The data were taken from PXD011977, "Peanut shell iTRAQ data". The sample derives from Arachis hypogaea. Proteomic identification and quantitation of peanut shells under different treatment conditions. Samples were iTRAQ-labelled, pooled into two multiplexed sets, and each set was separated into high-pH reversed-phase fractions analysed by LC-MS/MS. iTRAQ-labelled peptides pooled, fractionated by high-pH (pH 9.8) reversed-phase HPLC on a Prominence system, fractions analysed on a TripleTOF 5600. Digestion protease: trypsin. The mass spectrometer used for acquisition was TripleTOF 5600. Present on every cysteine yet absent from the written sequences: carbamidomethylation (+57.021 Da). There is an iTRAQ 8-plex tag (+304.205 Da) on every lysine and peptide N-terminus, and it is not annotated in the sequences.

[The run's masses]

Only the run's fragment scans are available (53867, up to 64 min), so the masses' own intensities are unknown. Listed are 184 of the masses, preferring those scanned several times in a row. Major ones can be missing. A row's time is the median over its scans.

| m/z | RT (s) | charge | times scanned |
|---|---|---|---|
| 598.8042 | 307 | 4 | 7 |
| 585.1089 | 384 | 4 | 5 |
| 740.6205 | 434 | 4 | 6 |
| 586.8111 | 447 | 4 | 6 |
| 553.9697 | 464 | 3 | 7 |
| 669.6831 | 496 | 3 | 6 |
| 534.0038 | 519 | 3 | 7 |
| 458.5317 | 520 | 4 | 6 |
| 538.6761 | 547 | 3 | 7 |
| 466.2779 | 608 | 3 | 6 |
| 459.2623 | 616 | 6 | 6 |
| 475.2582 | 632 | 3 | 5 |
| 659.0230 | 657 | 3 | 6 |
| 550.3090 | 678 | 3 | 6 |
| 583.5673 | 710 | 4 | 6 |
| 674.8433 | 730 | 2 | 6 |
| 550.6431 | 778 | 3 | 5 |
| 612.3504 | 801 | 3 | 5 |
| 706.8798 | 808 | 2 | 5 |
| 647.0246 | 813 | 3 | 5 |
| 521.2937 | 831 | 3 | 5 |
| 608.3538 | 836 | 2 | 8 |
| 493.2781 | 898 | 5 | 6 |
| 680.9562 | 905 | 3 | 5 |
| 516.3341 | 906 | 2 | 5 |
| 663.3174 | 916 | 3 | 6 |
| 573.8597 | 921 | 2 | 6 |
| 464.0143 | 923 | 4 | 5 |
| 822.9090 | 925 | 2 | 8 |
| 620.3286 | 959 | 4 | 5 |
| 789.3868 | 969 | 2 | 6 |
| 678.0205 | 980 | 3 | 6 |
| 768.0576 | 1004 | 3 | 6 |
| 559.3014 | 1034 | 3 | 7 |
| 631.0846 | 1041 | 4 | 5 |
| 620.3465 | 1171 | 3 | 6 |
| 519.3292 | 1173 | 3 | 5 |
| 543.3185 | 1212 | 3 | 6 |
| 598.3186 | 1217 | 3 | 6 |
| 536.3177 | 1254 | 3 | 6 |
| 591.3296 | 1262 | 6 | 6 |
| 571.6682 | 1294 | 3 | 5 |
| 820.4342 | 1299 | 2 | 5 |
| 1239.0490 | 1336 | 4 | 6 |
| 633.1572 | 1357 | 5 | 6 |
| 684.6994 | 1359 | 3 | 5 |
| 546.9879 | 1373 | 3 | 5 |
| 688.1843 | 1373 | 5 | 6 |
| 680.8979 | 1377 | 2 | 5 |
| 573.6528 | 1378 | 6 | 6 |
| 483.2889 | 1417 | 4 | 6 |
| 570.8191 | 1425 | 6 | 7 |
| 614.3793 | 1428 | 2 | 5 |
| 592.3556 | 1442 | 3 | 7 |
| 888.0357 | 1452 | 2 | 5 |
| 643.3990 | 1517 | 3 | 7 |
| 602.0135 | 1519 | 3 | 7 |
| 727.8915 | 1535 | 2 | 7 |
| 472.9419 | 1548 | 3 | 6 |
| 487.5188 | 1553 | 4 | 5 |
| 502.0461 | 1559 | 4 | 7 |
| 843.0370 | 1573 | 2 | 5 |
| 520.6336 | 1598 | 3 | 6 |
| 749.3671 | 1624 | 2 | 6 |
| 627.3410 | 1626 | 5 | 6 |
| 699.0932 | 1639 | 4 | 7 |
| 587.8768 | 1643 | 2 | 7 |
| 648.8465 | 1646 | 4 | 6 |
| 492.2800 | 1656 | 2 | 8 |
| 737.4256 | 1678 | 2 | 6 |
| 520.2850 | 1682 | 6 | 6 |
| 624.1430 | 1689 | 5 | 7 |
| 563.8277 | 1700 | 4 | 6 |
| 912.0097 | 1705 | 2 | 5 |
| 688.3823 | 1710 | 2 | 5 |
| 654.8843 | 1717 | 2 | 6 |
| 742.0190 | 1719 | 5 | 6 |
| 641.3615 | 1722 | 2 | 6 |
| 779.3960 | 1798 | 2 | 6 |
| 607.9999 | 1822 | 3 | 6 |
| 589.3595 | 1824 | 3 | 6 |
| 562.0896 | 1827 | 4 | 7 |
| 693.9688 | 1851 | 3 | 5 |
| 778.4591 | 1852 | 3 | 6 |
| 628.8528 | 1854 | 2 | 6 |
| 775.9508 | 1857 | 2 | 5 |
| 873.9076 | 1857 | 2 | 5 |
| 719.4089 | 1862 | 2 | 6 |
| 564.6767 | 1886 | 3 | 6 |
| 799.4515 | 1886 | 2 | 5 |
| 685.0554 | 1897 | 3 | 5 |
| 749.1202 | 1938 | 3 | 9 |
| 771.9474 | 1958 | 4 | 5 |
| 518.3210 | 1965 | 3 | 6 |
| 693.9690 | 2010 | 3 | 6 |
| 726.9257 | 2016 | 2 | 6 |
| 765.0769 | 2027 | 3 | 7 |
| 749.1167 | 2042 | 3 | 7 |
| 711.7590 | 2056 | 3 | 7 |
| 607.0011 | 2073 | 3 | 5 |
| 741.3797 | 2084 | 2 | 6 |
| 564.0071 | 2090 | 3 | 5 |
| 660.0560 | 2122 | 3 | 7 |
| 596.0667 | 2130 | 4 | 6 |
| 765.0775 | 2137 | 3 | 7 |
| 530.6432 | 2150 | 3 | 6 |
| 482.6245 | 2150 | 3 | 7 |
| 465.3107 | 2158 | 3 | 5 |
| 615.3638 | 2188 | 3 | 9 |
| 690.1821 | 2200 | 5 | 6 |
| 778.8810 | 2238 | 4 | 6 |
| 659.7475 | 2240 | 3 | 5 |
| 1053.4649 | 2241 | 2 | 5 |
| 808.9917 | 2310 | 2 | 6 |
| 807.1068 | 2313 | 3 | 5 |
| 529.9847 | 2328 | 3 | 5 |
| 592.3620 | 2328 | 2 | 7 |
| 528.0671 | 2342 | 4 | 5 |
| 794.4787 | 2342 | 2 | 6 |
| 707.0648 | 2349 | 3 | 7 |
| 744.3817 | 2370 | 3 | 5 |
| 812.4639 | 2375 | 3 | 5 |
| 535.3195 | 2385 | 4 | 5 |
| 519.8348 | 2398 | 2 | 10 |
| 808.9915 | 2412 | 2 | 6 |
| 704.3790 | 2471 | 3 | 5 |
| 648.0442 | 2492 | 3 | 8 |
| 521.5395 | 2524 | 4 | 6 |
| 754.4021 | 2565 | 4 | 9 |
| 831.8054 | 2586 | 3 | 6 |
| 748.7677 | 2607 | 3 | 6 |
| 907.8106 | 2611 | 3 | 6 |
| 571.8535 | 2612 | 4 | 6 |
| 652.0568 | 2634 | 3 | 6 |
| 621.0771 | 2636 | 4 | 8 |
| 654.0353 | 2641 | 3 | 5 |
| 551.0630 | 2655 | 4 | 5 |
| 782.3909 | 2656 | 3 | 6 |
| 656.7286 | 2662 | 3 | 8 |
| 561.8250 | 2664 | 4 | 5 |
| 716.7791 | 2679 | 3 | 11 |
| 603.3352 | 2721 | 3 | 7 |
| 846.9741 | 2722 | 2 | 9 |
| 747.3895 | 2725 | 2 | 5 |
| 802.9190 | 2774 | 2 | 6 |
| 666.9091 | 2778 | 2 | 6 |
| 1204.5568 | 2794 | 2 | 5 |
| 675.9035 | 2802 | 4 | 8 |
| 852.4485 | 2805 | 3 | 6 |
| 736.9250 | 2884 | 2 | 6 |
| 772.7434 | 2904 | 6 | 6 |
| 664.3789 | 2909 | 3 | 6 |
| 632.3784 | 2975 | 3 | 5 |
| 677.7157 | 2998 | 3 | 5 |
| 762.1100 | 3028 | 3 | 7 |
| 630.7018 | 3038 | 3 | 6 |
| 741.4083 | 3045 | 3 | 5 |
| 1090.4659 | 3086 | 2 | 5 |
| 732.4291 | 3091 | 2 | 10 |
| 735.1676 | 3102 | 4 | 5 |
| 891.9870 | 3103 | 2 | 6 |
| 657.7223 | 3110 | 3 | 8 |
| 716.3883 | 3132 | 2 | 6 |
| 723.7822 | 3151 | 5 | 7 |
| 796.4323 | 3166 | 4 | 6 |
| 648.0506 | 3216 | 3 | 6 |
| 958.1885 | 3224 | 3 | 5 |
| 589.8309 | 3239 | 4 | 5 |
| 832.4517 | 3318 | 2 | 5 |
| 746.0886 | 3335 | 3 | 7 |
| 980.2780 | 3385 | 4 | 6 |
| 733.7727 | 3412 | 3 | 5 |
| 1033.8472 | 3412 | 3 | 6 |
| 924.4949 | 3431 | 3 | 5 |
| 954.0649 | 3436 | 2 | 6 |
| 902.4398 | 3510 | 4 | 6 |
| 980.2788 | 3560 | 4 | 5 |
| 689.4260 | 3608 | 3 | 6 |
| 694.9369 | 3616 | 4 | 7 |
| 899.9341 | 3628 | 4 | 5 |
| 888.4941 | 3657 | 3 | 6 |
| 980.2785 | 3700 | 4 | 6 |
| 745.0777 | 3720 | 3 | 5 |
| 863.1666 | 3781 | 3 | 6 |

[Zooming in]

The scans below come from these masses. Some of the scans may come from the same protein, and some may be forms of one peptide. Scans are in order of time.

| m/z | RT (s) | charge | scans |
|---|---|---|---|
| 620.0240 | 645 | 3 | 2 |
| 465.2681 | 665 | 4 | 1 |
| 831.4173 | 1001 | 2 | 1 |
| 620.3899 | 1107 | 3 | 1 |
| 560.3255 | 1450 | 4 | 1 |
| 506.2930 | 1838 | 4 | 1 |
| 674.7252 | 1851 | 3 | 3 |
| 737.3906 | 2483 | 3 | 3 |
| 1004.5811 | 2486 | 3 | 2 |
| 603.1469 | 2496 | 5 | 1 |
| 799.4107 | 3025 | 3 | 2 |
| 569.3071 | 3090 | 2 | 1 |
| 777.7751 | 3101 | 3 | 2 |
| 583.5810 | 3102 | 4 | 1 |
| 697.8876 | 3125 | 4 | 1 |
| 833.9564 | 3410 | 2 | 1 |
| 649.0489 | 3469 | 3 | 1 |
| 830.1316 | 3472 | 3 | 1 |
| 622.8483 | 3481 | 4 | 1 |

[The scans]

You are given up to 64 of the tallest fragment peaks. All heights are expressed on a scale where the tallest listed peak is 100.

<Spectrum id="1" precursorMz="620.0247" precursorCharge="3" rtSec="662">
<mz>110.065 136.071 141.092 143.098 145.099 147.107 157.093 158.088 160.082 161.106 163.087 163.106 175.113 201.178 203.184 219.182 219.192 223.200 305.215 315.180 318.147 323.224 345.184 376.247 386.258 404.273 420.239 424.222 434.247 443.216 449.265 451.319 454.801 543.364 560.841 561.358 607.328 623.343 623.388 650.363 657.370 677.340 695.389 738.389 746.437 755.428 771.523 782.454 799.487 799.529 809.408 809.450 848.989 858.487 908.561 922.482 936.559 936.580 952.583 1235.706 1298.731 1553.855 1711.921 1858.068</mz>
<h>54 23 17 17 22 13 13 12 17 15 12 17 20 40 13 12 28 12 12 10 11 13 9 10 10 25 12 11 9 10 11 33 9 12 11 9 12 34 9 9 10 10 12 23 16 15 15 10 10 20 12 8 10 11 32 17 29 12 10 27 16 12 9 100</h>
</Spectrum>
Fragment ions: 623.343: y5+, 809.408: y7+ +AD, 922.482: y8+ +L, 404.273: b1+ +V, 799.487: b5+, 936.559: b6+ +H, 560.841: b8++ +LA, 1235.706: b9+ +D, 158.088: y1-NH3+, 695.389: b11-H2O++, 908.561: a6+
Peptide matches:
1. VRPAAHLADATYIR | 0.90

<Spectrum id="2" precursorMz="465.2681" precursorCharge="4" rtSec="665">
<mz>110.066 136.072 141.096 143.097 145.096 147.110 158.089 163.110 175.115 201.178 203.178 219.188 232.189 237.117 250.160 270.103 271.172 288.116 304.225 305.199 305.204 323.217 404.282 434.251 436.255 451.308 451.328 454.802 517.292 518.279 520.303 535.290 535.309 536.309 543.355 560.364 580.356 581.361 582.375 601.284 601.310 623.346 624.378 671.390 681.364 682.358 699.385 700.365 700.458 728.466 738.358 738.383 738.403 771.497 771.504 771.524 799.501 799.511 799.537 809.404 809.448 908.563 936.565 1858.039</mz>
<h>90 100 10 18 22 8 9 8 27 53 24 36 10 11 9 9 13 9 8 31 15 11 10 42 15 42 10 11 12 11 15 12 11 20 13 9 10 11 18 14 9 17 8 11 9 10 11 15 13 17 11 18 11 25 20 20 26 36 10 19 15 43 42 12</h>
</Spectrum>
Same neutral mass as scan 1, in a different charge state and at about the same time. The peaks in common include that scan's b1+, b6+, y5+ and y7+.
Fragment ions: 623.346: y5+, 738.383: y6+ +D, 809.404: y7+ +A, 601.310: y11++, 404.282: b1+ +V, 728.466: b4+ +RPA, 799.511: b5+ +A, 936.565: b6+ +H, 436.255: b10+++, 271.172: y2-NH3+, 535.290: y4-NH3+, 543.355: b2-NH3+
Peptide matches:
1. VRPAAHLADATYIR | 0.99

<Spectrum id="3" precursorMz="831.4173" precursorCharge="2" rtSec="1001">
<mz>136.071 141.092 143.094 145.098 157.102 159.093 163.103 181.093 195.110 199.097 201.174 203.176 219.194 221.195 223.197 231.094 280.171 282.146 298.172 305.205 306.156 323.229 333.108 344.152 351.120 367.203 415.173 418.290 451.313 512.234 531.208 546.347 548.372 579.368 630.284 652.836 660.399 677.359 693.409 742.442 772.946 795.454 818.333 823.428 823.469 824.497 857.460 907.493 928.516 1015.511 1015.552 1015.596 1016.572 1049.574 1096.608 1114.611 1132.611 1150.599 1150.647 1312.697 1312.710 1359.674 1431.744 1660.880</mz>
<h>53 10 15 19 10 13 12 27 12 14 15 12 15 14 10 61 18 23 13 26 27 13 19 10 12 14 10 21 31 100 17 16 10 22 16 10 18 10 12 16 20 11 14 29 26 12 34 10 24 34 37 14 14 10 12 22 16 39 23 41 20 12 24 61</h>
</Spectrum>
Fragment ions: 231.094: y2+ +PD, 512.234: y5+ +PPS, 418.290: b1+ +L, 546.347: b2+ +Q, 660.399: b3+ +N, 823.469: b4+ +Y, 1049.574: b6+ +PE, 1150.599: b7+ +T, 1431.744: b10+ +PPS, 1132.611: b7-H2O+, 282.146: int(PPS)
Peptide matches:
1. LQNYPETPPSPD | 0.99

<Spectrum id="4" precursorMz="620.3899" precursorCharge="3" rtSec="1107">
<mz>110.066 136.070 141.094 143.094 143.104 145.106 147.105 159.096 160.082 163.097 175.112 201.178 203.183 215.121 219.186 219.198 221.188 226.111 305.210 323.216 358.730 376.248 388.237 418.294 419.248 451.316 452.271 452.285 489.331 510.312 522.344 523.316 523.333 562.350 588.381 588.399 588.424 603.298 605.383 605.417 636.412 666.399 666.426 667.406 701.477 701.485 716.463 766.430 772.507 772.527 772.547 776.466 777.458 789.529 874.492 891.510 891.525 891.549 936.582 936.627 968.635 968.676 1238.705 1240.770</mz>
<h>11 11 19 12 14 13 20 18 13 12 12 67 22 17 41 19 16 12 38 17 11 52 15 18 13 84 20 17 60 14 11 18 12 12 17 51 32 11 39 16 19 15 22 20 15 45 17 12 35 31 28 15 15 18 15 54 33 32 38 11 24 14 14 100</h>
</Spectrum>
Fragment ions: 451.316: y1+ +K, 666.399: y3+ +SQ, 891.525: y5+ +PQ, 376.248: b1+ +A, 489.331: b2+ +I, 588.399: b3+ +V, 701.485: b4+ +L, 772.527: b5+ +A, 968.635: b7+ +PV, 562.350: y2-NH3+, 776.466: y4-H2O+, 874.492: y5-NH3+, 305.210: intact tag
Peptide matches:
1. AIVLAPVPQSQK | 0.99

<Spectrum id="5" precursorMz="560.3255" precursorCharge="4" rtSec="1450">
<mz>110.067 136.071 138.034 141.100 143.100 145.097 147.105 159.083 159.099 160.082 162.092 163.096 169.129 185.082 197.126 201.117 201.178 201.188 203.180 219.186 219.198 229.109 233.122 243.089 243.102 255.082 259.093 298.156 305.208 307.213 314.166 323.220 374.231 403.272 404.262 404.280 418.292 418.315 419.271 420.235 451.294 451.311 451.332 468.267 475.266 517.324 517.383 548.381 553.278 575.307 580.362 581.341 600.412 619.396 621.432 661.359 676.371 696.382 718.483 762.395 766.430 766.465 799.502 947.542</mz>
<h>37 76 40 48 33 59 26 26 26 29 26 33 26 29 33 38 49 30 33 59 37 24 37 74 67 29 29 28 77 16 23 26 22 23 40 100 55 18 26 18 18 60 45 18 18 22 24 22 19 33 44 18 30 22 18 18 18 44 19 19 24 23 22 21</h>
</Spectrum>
Fragment ions: 451.311: y1+ +K, 619.396: y3+ +PA, 404.280: b1+ +V, 600.412: b3+ +PV, 799.502: b5+ +AQ
Peptide matches:
1. VPVAQPPYTFQSPAK | 0.30

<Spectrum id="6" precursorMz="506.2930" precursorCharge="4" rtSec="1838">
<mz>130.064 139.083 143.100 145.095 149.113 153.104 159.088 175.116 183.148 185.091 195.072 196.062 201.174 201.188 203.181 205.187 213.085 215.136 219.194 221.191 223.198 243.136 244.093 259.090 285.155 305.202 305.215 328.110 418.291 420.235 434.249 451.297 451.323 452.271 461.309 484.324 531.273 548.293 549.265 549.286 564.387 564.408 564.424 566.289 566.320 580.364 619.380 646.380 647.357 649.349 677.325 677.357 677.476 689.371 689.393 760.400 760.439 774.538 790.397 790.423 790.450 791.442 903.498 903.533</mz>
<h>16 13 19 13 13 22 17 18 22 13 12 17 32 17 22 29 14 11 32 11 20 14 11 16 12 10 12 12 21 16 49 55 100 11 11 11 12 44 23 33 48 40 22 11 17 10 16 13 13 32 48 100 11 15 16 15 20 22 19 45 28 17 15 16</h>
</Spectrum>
Fragment ions: 451.323: y1+ +K, 564.408: y2+ +L, 677.476: y3+ +I, 774.538: y4+ +P, 434.249: b1+ +E, 549.286: b2+ +D, 790.423: b4+ +QL, 903.498: b5+ +L, 531.273: b2-H2O+, 649.349: a3+
Peptide matches:
1. EDQLLETDPILK | 0.99

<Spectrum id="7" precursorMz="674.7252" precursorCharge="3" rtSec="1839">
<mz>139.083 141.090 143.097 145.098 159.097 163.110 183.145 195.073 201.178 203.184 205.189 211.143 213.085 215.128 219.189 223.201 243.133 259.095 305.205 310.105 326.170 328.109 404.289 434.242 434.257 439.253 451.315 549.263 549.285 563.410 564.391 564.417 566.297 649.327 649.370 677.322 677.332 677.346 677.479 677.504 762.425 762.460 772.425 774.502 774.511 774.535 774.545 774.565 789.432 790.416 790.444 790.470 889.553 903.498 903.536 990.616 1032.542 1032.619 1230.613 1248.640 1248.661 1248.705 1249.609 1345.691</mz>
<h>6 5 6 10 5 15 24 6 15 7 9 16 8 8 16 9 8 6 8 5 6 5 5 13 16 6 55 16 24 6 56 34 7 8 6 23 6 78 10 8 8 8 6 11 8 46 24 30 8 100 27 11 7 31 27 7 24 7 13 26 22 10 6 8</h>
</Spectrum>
The same neutral mass as scan 6, at another charge and at about the same time. Recurring here: scan 6's b1+, b2+, b4+, b5+, y1+, y3+ and y4+.
Fragment ions: 451.315: y1+ +K, 564.391: y2+ +L, 677.479: y3+ +I, 774.535: y4+ +P, 889.553: y5+ +D, 990.616: y6+ +T, 434.257: b1+ +E, 549.285: b2+ +D, 677.346: b3+ +Q, 790.416: b4+ +L, 903.498: b5+ +L, 1032.542: b6+ +E, 1248.640: b8+ +TD, 1345.691: b9+ +P, 772.425: b4-H2O+, 1230.613: b8-H2O+, 762.425: a4+, 211.143: int(PI), 213.085: int(DP), 243.133: int(LE), 326.170: int(DPI), 439.253: int(DPIL)
Peptide matches:
1. EDQLLETDPILK | 0.99

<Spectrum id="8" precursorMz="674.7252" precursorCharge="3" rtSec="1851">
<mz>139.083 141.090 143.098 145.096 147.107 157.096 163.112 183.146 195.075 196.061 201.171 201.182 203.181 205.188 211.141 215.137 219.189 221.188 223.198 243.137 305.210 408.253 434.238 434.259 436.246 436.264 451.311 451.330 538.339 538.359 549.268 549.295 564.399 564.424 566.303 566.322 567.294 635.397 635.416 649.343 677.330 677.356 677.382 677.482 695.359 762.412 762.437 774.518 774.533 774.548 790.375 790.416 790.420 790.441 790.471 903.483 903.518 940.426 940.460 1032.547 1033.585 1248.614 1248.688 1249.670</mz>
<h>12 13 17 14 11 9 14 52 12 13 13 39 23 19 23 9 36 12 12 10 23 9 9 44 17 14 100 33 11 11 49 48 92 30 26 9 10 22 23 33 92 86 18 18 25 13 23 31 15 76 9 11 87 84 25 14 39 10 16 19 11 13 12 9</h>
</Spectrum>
Same precursor as scan 7 and at about the same time. Shared peaks include that scan's b4+, b5+, b6+, b8+, y1+, y2+, y3+ and y4+.
Fragment ions: 451.311: y1+ +K, 564.399: y2+ +L, 677.482: y3+ +I, 774.533: y4+ +P, 434.259: b1+ +E, 549.268: b2+ +D, 677.330: b3+ +Q, 790.420: b4+ +L, 903.518: b5+ +L, 1032.547: b6+ +E, 1248.614: b8+ +TD, 649.343: a3+, 305.210: intact tag
Peptide matches:
1. EDQLLETDPILK | 0.99

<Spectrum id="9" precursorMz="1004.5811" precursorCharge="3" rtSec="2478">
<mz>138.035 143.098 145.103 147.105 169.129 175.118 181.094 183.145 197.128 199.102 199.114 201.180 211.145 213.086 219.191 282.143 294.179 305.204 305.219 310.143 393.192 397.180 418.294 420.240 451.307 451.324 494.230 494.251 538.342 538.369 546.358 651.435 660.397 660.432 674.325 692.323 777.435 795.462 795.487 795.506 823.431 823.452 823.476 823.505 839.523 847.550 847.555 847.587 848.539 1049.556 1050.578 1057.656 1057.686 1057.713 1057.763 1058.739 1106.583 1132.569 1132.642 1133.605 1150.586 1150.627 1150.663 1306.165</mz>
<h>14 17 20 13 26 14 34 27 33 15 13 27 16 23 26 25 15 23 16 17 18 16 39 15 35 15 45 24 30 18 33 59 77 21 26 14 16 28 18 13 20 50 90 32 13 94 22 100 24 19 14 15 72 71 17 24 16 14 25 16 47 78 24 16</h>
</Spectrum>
Relative to scan 3, the neutral mass is about 1349.90 Da heavier. Recurring here: that scan's b1+, b2+, b3+, b4+, b6+ and b7+.
Fragment ions: 451.324: y1+ +K, 538.342: y2+ +S, 651.435: y3+ +L, 847.555: y5+ +PV, 1057.686: y7+ +PI, 418.294: b1+ +L, 546.358: b2+ +Q, 660.397: b3+ +N, 823.452: b4+ +Y, 1049.556: b6+ +PE, 1150.586: b7+ +T, 795.462: a4+, 282.143: int(PPS)
Peptide matches:
1. LQNYPETPPSPDPTLPIPVLSK | 0.99

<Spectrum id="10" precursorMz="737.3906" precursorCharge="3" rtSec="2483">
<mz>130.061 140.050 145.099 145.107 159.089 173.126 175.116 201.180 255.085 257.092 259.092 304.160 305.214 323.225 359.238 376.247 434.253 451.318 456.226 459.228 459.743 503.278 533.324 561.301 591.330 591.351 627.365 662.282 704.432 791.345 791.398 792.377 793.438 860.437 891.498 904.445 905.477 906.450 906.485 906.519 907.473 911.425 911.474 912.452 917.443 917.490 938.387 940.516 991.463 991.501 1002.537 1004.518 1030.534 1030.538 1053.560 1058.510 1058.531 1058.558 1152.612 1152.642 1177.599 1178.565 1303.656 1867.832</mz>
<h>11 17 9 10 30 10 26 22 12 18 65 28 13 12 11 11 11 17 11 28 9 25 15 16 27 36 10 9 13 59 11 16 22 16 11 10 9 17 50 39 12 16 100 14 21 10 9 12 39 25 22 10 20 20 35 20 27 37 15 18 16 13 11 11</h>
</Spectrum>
Fragment ions: 451.318: y1+ +K, 1152.642: y6+, 434.253: b1+ +E, 1058.510: b6+, 305.214: intact tag
Peptide matches:
1. EDFQSFYMFIFK | 0.50

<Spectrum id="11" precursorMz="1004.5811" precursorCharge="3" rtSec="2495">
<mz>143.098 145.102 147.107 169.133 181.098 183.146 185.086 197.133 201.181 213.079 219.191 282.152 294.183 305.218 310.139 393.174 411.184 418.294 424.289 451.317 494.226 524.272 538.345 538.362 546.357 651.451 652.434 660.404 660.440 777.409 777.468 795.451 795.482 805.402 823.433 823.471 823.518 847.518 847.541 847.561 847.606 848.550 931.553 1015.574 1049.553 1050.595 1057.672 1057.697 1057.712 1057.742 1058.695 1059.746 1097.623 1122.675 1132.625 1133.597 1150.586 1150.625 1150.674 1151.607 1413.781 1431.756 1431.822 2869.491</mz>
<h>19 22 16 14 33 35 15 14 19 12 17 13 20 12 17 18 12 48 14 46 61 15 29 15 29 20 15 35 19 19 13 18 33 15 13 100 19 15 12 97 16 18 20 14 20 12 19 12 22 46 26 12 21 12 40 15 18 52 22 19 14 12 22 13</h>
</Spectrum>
Same precursor as scan 9 and at about the same time. Recurring here: scan 9's b3+, b4+, b6+, b7+, y1+, y2+, y5+ and y7+.
Fragment ions: 451.317: y1+ +K, 538.345: y2+ +S, 847.561: y5+ +PVL, 424.289: y5++, 1057.697: y7+ +PI, 931.553: y15++, 418.294: b1+ +L, 546.357: b2+ +Q, 660.404: b3+ +N, 823.471: b4+ +Y, 1049.553: b6+ +PE, 1150.586: b7+ +T, 1431.756: b10+ +PPS, 1133.597: b7-NH3+, 310.139: int(PDP), 494.226: int(PPSPD), 524.272: int(PDPTL)
Peptide matches:
1. LQNYPETPPSPDPTLPIPVLSK | 0.99

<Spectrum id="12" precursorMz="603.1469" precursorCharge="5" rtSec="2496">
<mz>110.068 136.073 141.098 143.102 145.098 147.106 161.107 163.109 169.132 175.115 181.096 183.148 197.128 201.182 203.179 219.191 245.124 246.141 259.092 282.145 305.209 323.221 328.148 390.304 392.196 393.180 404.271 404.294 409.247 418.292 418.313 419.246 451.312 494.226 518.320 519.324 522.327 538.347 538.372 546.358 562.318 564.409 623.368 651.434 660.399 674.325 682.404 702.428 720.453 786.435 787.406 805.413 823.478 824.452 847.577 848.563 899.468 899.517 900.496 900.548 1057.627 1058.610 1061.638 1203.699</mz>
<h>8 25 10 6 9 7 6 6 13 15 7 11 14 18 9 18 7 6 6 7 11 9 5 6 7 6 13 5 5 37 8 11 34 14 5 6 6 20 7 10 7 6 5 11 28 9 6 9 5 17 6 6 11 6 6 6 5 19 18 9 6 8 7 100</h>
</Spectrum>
The same neutral mass as scan 9, in a different charge state and at about the same time. The peaks in common include scan 9's b1+, b2+, b3+, y1+, y2+ and y3+.
Fragment ions: 451.312: y1+ +K, 538.347: y2+ +S, 651.434: y3+ +L, 418.292: b1+ +L, 546.358: b2+ +Q, 660.399: b3+ +N, 390.304: a1+, 282.145: int(PPS), 328.148: int(PET), 494.226: int(PPSPD), 522.327: int(PTLPI), 136.073: Imm-Y, 305.209: intact tag
Peptide matches:
1. LQNYPETPPSPDPTLPIPVLSK | 0.90

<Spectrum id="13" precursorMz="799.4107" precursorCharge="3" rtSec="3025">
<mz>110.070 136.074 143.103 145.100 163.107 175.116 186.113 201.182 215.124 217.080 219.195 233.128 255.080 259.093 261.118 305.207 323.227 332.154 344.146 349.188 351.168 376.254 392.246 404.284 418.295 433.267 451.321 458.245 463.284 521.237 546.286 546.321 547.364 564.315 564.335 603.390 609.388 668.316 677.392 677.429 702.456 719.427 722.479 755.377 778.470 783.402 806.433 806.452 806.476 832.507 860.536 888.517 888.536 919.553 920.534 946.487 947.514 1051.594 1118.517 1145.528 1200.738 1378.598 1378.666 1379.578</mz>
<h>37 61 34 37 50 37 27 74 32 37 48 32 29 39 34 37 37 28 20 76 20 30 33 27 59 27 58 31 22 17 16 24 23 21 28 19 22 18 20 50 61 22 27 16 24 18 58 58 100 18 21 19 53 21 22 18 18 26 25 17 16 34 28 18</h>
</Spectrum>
Fragment ions: 175.116: y1+ +R, 349.188: y3+ +SS, 521.237: y5+ +GN[Deamidated], 261.118: y5++, 1378.598: y12+, 392.246: b1+ +S, 463.284: b2+ +A, 564.335: b3+ +T, 806.452: b5+ +IE, 919.553: b6+ +I, 332.154: y3-NH3+, 546.321: b3-H2O+, 778.470: a5+, 136.074: Imm-Y
Peptide matches:
1. SATIEIVPYFTDSFGN[Deamidated]SSR | 0.98

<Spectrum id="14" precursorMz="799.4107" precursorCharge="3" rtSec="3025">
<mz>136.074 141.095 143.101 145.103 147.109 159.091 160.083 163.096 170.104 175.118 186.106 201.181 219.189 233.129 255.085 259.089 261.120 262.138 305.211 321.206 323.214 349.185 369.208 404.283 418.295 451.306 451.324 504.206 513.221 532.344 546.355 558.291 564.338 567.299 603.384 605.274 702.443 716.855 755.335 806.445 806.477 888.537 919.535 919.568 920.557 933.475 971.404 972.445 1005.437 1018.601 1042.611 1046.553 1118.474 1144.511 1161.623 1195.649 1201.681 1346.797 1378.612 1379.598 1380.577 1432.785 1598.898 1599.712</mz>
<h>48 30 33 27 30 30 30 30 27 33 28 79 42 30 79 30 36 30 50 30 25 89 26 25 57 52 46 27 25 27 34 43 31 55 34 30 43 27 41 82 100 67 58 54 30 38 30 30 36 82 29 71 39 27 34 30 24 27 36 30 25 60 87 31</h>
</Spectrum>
Same precursor as scan 13 and at about the same time. Shared peaks include scan 13's b3+, b5+, b6+, y1+, y3+, y5++ and y12+.
Fragment ions: 175.118: y1+ +R, 349.185: y3+ +SS, 261.120: y5++ +GN[Deamidated], 755.335: y7+ +SF, 971.404: y9+ +TD, 1118.474: y10+ +F, 1378.612: y12+ +PY, 564.338: b3+ +SAT, 806.445: b5+ +IE, 919.535: b6+ +I, 1018.601: b7+ +V, 504.206: y5-NH3+, 136.074: Imm-Y, 305.211: intact tag
Peptide matches:
1. SATIEIVPYFTDSFGN[Deamidated]SSR | 0.98

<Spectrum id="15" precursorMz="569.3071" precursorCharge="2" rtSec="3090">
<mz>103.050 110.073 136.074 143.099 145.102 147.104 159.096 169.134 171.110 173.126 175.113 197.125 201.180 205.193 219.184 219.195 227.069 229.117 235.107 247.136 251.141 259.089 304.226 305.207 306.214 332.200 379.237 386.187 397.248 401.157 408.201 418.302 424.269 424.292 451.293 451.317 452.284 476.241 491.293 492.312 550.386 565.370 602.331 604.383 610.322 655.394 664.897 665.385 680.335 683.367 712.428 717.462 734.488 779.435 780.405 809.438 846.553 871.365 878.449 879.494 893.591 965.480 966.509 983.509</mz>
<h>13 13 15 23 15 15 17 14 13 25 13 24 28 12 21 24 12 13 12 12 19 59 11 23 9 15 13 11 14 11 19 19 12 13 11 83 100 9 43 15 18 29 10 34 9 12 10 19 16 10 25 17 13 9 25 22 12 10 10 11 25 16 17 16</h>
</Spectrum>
Fragment ions: none
Peptide matches: no peptide assigned

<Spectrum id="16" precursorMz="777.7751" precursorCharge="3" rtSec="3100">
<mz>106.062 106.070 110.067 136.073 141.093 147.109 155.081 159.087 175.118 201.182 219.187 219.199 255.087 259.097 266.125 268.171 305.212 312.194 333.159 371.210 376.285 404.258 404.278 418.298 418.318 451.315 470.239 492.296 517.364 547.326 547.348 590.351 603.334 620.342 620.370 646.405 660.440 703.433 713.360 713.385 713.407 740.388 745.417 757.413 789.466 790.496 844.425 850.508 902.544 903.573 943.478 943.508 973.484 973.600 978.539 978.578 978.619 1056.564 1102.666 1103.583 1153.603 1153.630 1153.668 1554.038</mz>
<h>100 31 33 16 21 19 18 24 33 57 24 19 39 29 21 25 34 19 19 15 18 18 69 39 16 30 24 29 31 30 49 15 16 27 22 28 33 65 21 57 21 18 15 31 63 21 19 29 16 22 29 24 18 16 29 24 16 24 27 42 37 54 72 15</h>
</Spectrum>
Fragment ions: 175.118: y1+ +R, 492.296: y4+ +GFI, 620.342: y5+ +Q, 757.413: y6+ +H, 943.478: y7+ +W, 1056.564: y8+ +L, 1153.630: y9+ +P, 404.278: b1+ +V, 517.364: b2+ +L, 646.405: b3+ +E, 703.433: b4+ +G, 850.508: b5+ +F, 978.539: b6+ +Q, 603.334: y5-NH3+, 740.388: y6-NH3+, 376.285: a1+, 305.212: intact tag
Peptide matches:
1. VLEGFQVTPLWHQGFIR | 0.99

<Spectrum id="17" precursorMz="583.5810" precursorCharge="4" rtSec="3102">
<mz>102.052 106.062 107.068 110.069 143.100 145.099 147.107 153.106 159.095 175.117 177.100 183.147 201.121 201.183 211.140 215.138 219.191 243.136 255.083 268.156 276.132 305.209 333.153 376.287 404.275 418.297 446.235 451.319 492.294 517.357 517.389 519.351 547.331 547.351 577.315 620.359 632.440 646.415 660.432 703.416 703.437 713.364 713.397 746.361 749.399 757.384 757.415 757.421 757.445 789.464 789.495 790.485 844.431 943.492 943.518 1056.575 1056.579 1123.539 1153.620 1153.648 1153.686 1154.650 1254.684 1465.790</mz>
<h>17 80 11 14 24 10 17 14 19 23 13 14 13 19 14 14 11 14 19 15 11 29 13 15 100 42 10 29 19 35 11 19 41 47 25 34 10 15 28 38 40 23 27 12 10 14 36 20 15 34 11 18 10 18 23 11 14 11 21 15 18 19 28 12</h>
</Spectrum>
Same neutral mass as scan 16, in a different charge state and at about the same time. Recurring here: scan 16's b3+, b4+, y1+, y4+, y6+, y7+, y8+ and y9+.
Fragment ions: 175.117: y1+ +R, 492.294: y4+ +GFI, 620.359: y5+ +Q, 757.415: y6+ +H, 943.492: y7+ +W, 1056.575: y8+ +L, 1153.620: y9+ +P, 577.315: y9++, 1254.684: y10+ +T, 404.275: b1+ +V, 517.357: b2+ +L, 646.415: b3+ +E, 703.437: b4+ +G, 376.287: a1+, 110.069: Imm-H
Peptide matches:
1. VLEGFQVTPLWHQGFIR | 0.99

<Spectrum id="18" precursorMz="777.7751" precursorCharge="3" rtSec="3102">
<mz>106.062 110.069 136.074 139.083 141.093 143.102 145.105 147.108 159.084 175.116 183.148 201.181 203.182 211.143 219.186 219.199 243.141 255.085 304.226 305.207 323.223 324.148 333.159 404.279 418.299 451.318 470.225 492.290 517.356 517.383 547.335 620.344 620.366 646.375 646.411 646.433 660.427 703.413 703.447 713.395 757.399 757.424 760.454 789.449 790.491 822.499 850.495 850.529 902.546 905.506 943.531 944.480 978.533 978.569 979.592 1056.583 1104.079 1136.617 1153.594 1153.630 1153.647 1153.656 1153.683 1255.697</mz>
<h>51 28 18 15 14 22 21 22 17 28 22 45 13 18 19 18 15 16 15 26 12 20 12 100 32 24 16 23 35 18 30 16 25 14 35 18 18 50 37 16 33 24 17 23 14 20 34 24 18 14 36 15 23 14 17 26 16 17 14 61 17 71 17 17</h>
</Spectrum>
Same precursor as scan 16 and at about the same time. The peaks in common include that scan's b3+, b5+, y1+, y4+, y5+, y6+, y8+ and y9+.
Fragment ions: 175.116: y1+ +R, 492.290: y4+ +GFI, 620.344: y5+ +Q, 757.399: y6+ +H, 1056.583: y8+ +LW, 1153.630: y9+ +P, 404.279: b1+ +V, 517.356: b2+ +L, 646.411: b3+ +E, 850.495: b5+ +GF, 978.569: b6+ +Q, 1136.617: y9-NH3+, 822.499: a5+, 110.069: Imm-H
Peptide matches:
1. VLEGFQVTPLWHQGFIR | 0.99

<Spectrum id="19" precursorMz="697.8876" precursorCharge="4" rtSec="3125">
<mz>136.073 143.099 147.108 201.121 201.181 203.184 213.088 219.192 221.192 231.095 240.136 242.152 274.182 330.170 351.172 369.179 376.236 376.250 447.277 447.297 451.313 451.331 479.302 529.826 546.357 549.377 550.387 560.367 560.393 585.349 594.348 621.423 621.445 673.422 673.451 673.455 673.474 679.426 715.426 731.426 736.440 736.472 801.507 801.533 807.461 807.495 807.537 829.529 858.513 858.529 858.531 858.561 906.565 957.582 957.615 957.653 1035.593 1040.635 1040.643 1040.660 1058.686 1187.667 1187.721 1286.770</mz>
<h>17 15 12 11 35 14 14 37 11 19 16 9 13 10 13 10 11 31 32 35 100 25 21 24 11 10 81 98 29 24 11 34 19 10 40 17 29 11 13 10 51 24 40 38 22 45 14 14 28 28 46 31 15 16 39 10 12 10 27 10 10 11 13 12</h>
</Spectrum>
Fragment ions: 451.313: y1+ +K, 550.387: y2+ +V, 621.423: y3+ +A, 736.440: y4+ +N[Deamidated], 906.565: y6+ +AV, 673.455: b4+, 801.507: b5+ +Q
Peptide matches:
1. VVVAQDGSGDYTTITAAVN[Deamidated]AVK | 0.90

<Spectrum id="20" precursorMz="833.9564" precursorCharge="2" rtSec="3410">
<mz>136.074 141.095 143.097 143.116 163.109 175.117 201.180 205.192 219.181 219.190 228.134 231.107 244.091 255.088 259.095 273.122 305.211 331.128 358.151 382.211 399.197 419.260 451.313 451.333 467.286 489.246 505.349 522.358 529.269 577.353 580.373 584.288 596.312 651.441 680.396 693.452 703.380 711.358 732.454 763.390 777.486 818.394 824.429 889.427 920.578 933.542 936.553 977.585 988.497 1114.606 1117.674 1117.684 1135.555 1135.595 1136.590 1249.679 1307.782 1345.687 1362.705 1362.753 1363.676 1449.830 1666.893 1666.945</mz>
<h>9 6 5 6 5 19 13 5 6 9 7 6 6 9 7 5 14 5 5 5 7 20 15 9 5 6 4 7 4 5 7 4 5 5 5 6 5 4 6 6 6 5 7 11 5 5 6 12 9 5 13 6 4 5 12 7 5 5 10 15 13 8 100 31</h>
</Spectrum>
Fragment ions: 584.288: y4+, 818.394: y6+ +SF, 889.427: y7+ +A, 988.497: y8+ +V, 419.260: b1+ +N, 936.553: b6+, 273.122: y2-NH3+, 1666.893: p+
Peptide matches:
1. NLFVASFFFDR | 0.90

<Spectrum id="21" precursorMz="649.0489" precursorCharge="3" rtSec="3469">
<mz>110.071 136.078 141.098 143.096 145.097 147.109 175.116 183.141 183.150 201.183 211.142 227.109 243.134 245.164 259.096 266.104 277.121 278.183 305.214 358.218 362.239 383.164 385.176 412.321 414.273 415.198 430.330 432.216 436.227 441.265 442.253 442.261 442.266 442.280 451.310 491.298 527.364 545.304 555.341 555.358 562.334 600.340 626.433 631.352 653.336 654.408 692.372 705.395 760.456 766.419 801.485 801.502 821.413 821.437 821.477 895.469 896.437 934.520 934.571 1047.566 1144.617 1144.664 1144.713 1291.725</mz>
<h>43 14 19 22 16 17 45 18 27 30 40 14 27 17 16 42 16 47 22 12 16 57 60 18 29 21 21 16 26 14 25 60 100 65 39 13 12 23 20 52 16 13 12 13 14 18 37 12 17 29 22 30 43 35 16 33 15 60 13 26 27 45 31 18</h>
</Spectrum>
Fragment ions: 175.116: y1+ +R, 432.216: y3+ +QE, 545.304: y4+ +L, 692.372: y5+ +F, 821.413: y6+ +E, 1047.566: y8+ +LL, 1144.617: y9+ +P, 1291.725: y10+ +F, 442.266: b1+ +H, 555.358: b2+ +L, 278.183: b2++, 654.408: b3+ +V, 801.485: b4+ +F, 821.477: b11++, 415.198: y3-NH3+, 414.273: a1+, 527.364: a2+, 626.433: a3+, 110.071: Imm-H
Peptide matches:
1. HLVFPLLEFLQER | 0.99

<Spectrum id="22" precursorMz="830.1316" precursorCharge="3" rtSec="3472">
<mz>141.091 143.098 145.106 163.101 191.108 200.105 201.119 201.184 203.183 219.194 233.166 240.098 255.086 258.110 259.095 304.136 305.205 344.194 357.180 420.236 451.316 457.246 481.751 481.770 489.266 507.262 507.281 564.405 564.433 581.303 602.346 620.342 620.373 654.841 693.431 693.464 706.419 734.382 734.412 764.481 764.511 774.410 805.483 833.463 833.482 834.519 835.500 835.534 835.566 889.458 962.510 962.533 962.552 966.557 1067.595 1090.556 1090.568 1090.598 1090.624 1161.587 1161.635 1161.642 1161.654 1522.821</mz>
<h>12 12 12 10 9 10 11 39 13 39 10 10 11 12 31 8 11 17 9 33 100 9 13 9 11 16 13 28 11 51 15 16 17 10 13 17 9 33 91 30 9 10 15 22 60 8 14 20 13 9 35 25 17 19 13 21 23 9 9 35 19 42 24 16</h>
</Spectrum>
Fragment ions: 451.316: y1+ +K, 564.405: y2+ +I, 764.481: y4+ +AE, 835.534: y5+ +A, 966.557: y6+ +M, 1067.595: y7+ +T, 420.236: b1+ +D, 507.262: b2+ +S, 734.412: b4+ +IN, 833.463: b5+ +V, 962.510: b6+ +E, 1090.568: b7+ +Q, 1161.587: b8+ +A, 1522.821: b11+ +FLT, 489.266: b2-H2O+, 602.346: b3-H2O+
Peptide matches:
1. DSINVEQAFLTMAAEIK | 0.99

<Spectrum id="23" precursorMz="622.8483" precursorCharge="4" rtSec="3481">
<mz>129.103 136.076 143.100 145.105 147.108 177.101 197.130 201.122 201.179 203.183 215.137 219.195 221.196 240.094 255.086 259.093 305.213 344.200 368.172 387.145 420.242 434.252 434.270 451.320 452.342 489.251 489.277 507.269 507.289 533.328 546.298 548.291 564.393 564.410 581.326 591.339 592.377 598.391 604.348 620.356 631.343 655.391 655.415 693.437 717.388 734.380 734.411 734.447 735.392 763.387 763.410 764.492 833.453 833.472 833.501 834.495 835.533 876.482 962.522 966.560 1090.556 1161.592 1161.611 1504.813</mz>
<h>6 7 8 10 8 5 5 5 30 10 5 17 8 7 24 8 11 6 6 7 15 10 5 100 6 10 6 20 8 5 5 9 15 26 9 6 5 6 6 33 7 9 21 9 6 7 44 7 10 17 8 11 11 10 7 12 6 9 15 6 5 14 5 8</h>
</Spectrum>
The same neutral mass as scan 22, at another charge and at about the same time. Recurring here: that scan's b6+, b7+, b8+, y1+, y2+, y4+, y5+ and y6+.
Fragment ions: 451.320: y1+ +K, 564.410: y2+ +I, 693.437: y3+ +E, 764.492: y4+ +A, 835.533: y5+ +A, 966.560: y6+ +M, 420.242: b1+ +D, 507.269: b2+ +S, 620.356: b3+ +I, 734.411: b4+ +N, 833.472: b5+ +V, 962.522: b6+ +E, 1090.556: b7+ +Q, 1161.611: b8+ +A, 655.391: y9-H2O++, 717.388: b4-NH3+, 1504.813: b11-H2O+, 201.122: int(SI), 305.213: intact tag
Peptide matches:
1. DSINVEQAFLTMAAEIK | 0.99

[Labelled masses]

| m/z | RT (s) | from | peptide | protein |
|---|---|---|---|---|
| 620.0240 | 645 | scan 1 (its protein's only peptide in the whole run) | VRPAAHLADATYIR | Tyrosinase copper-binding domain-containing protein (A0A444WYG1) (rests on one peptide) |
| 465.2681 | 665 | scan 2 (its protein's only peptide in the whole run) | VRPAAHLADATYIR | Tyrosinase copper-binding domain-containing protein (A0A444WYG1) (rests on one peptide) |
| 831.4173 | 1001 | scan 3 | LQNYPETPPSPD | Alpha/beta hydrolase fold-3 domain-containing protein (A0A444XW04) |
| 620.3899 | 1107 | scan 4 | AIVLAPVPQSQK | Serine/threonine-protein phosphatase 2A activator (A0A445E5B9) |
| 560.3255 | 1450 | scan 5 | VPVAQPPYTFQSPAK (only a guess) | Serine/threonine-protein phosphatase 2A activator (A0A445E5B9), if the peptide is right |
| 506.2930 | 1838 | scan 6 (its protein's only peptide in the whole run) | EDQLLETDPILK | Thylakoid soluble phosphoprotein (A0A445AMZ4) (rests on one peptide) |
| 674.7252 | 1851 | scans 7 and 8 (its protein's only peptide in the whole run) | EDQLLETDPILK | Thylakoid soluble phosphoprotein (A0A445AMZ4) (rests on one peptide) |
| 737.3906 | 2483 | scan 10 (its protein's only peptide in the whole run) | EDFQSFYMFIFK (uncertain) | R3'DT-4, if the peptide is right (rests on one peptide) |
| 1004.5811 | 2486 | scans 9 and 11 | LQNYPETPPSPDPTLPIPVLSK | Alpha/beta hydrolase fold-3 domain-containing protein (A0A444XW04) |
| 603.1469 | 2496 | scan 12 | LQNYPETPPSPDPTLPIPVLSK | Alpha/beta hydrolase fold-3 domain-containing protein (A0A444XW04) |
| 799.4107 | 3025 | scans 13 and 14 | SATIEIVPYFTDSFGN[Deamidated]SSR | Serine/threonine-protein phosphatase 2A activator (A0A445E5B9) |
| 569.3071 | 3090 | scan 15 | unknown | - |
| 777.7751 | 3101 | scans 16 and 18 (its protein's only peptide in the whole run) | VLEGFQVTPLWHQGFIR | Tocopherol cyclase (A0A445B4D5) (rests on one peptide) |
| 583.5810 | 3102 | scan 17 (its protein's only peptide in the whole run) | VLEGFQVTPLWHQGFIR | Tocopherol cyclase (A0A445B4D5) (rests on one peptide) |
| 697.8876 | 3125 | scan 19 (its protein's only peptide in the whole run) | VVVAQDGSGDYTTITAAVN[Deamidated]AVK | Pectinesterase (A0A445AD75) (rests on one peptide) |
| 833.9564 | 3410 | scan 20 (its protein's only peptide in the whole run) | NLFVASFFFDR | Apyrase (A0A445CT59) (rests on one peptide) |
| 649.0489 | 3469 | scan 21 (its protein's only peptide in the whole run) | HLVFPLLEFLQER | Eukaryotic translation initiation factor 3 subunit E (A0A445E0S1) (rests on one peptide) |
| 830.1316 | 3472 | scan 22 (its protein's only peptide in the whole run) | DSINVEQAFLTMAAEIK | Ras-related protein (A0A445DJU2) (rests on one peptide) |
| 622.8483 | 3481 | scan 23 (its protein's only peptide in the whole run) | DSINVEQAFLTMAAEIK | Ras-related protein (A0A445DJU2) (rests on one peptide) |

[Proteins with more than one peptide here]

- Scans 3, 9, 11 and 12: 2 peptides of Alpha/beta hydrolase fold-3 domain-containing protein (Ahy_B09g100189, A0A444XW04). These scans cover residues 66-87 of its 359 residues.
- Scans 4, 13 and 14: 2 peptides of Serine/threonine-protein phosphatase 2A activator (Ahy_A03g017035, A0A445E5B9). These scans cover residues 72-83 and 200-218 of its 418 residues. Scan 5 may belong here too.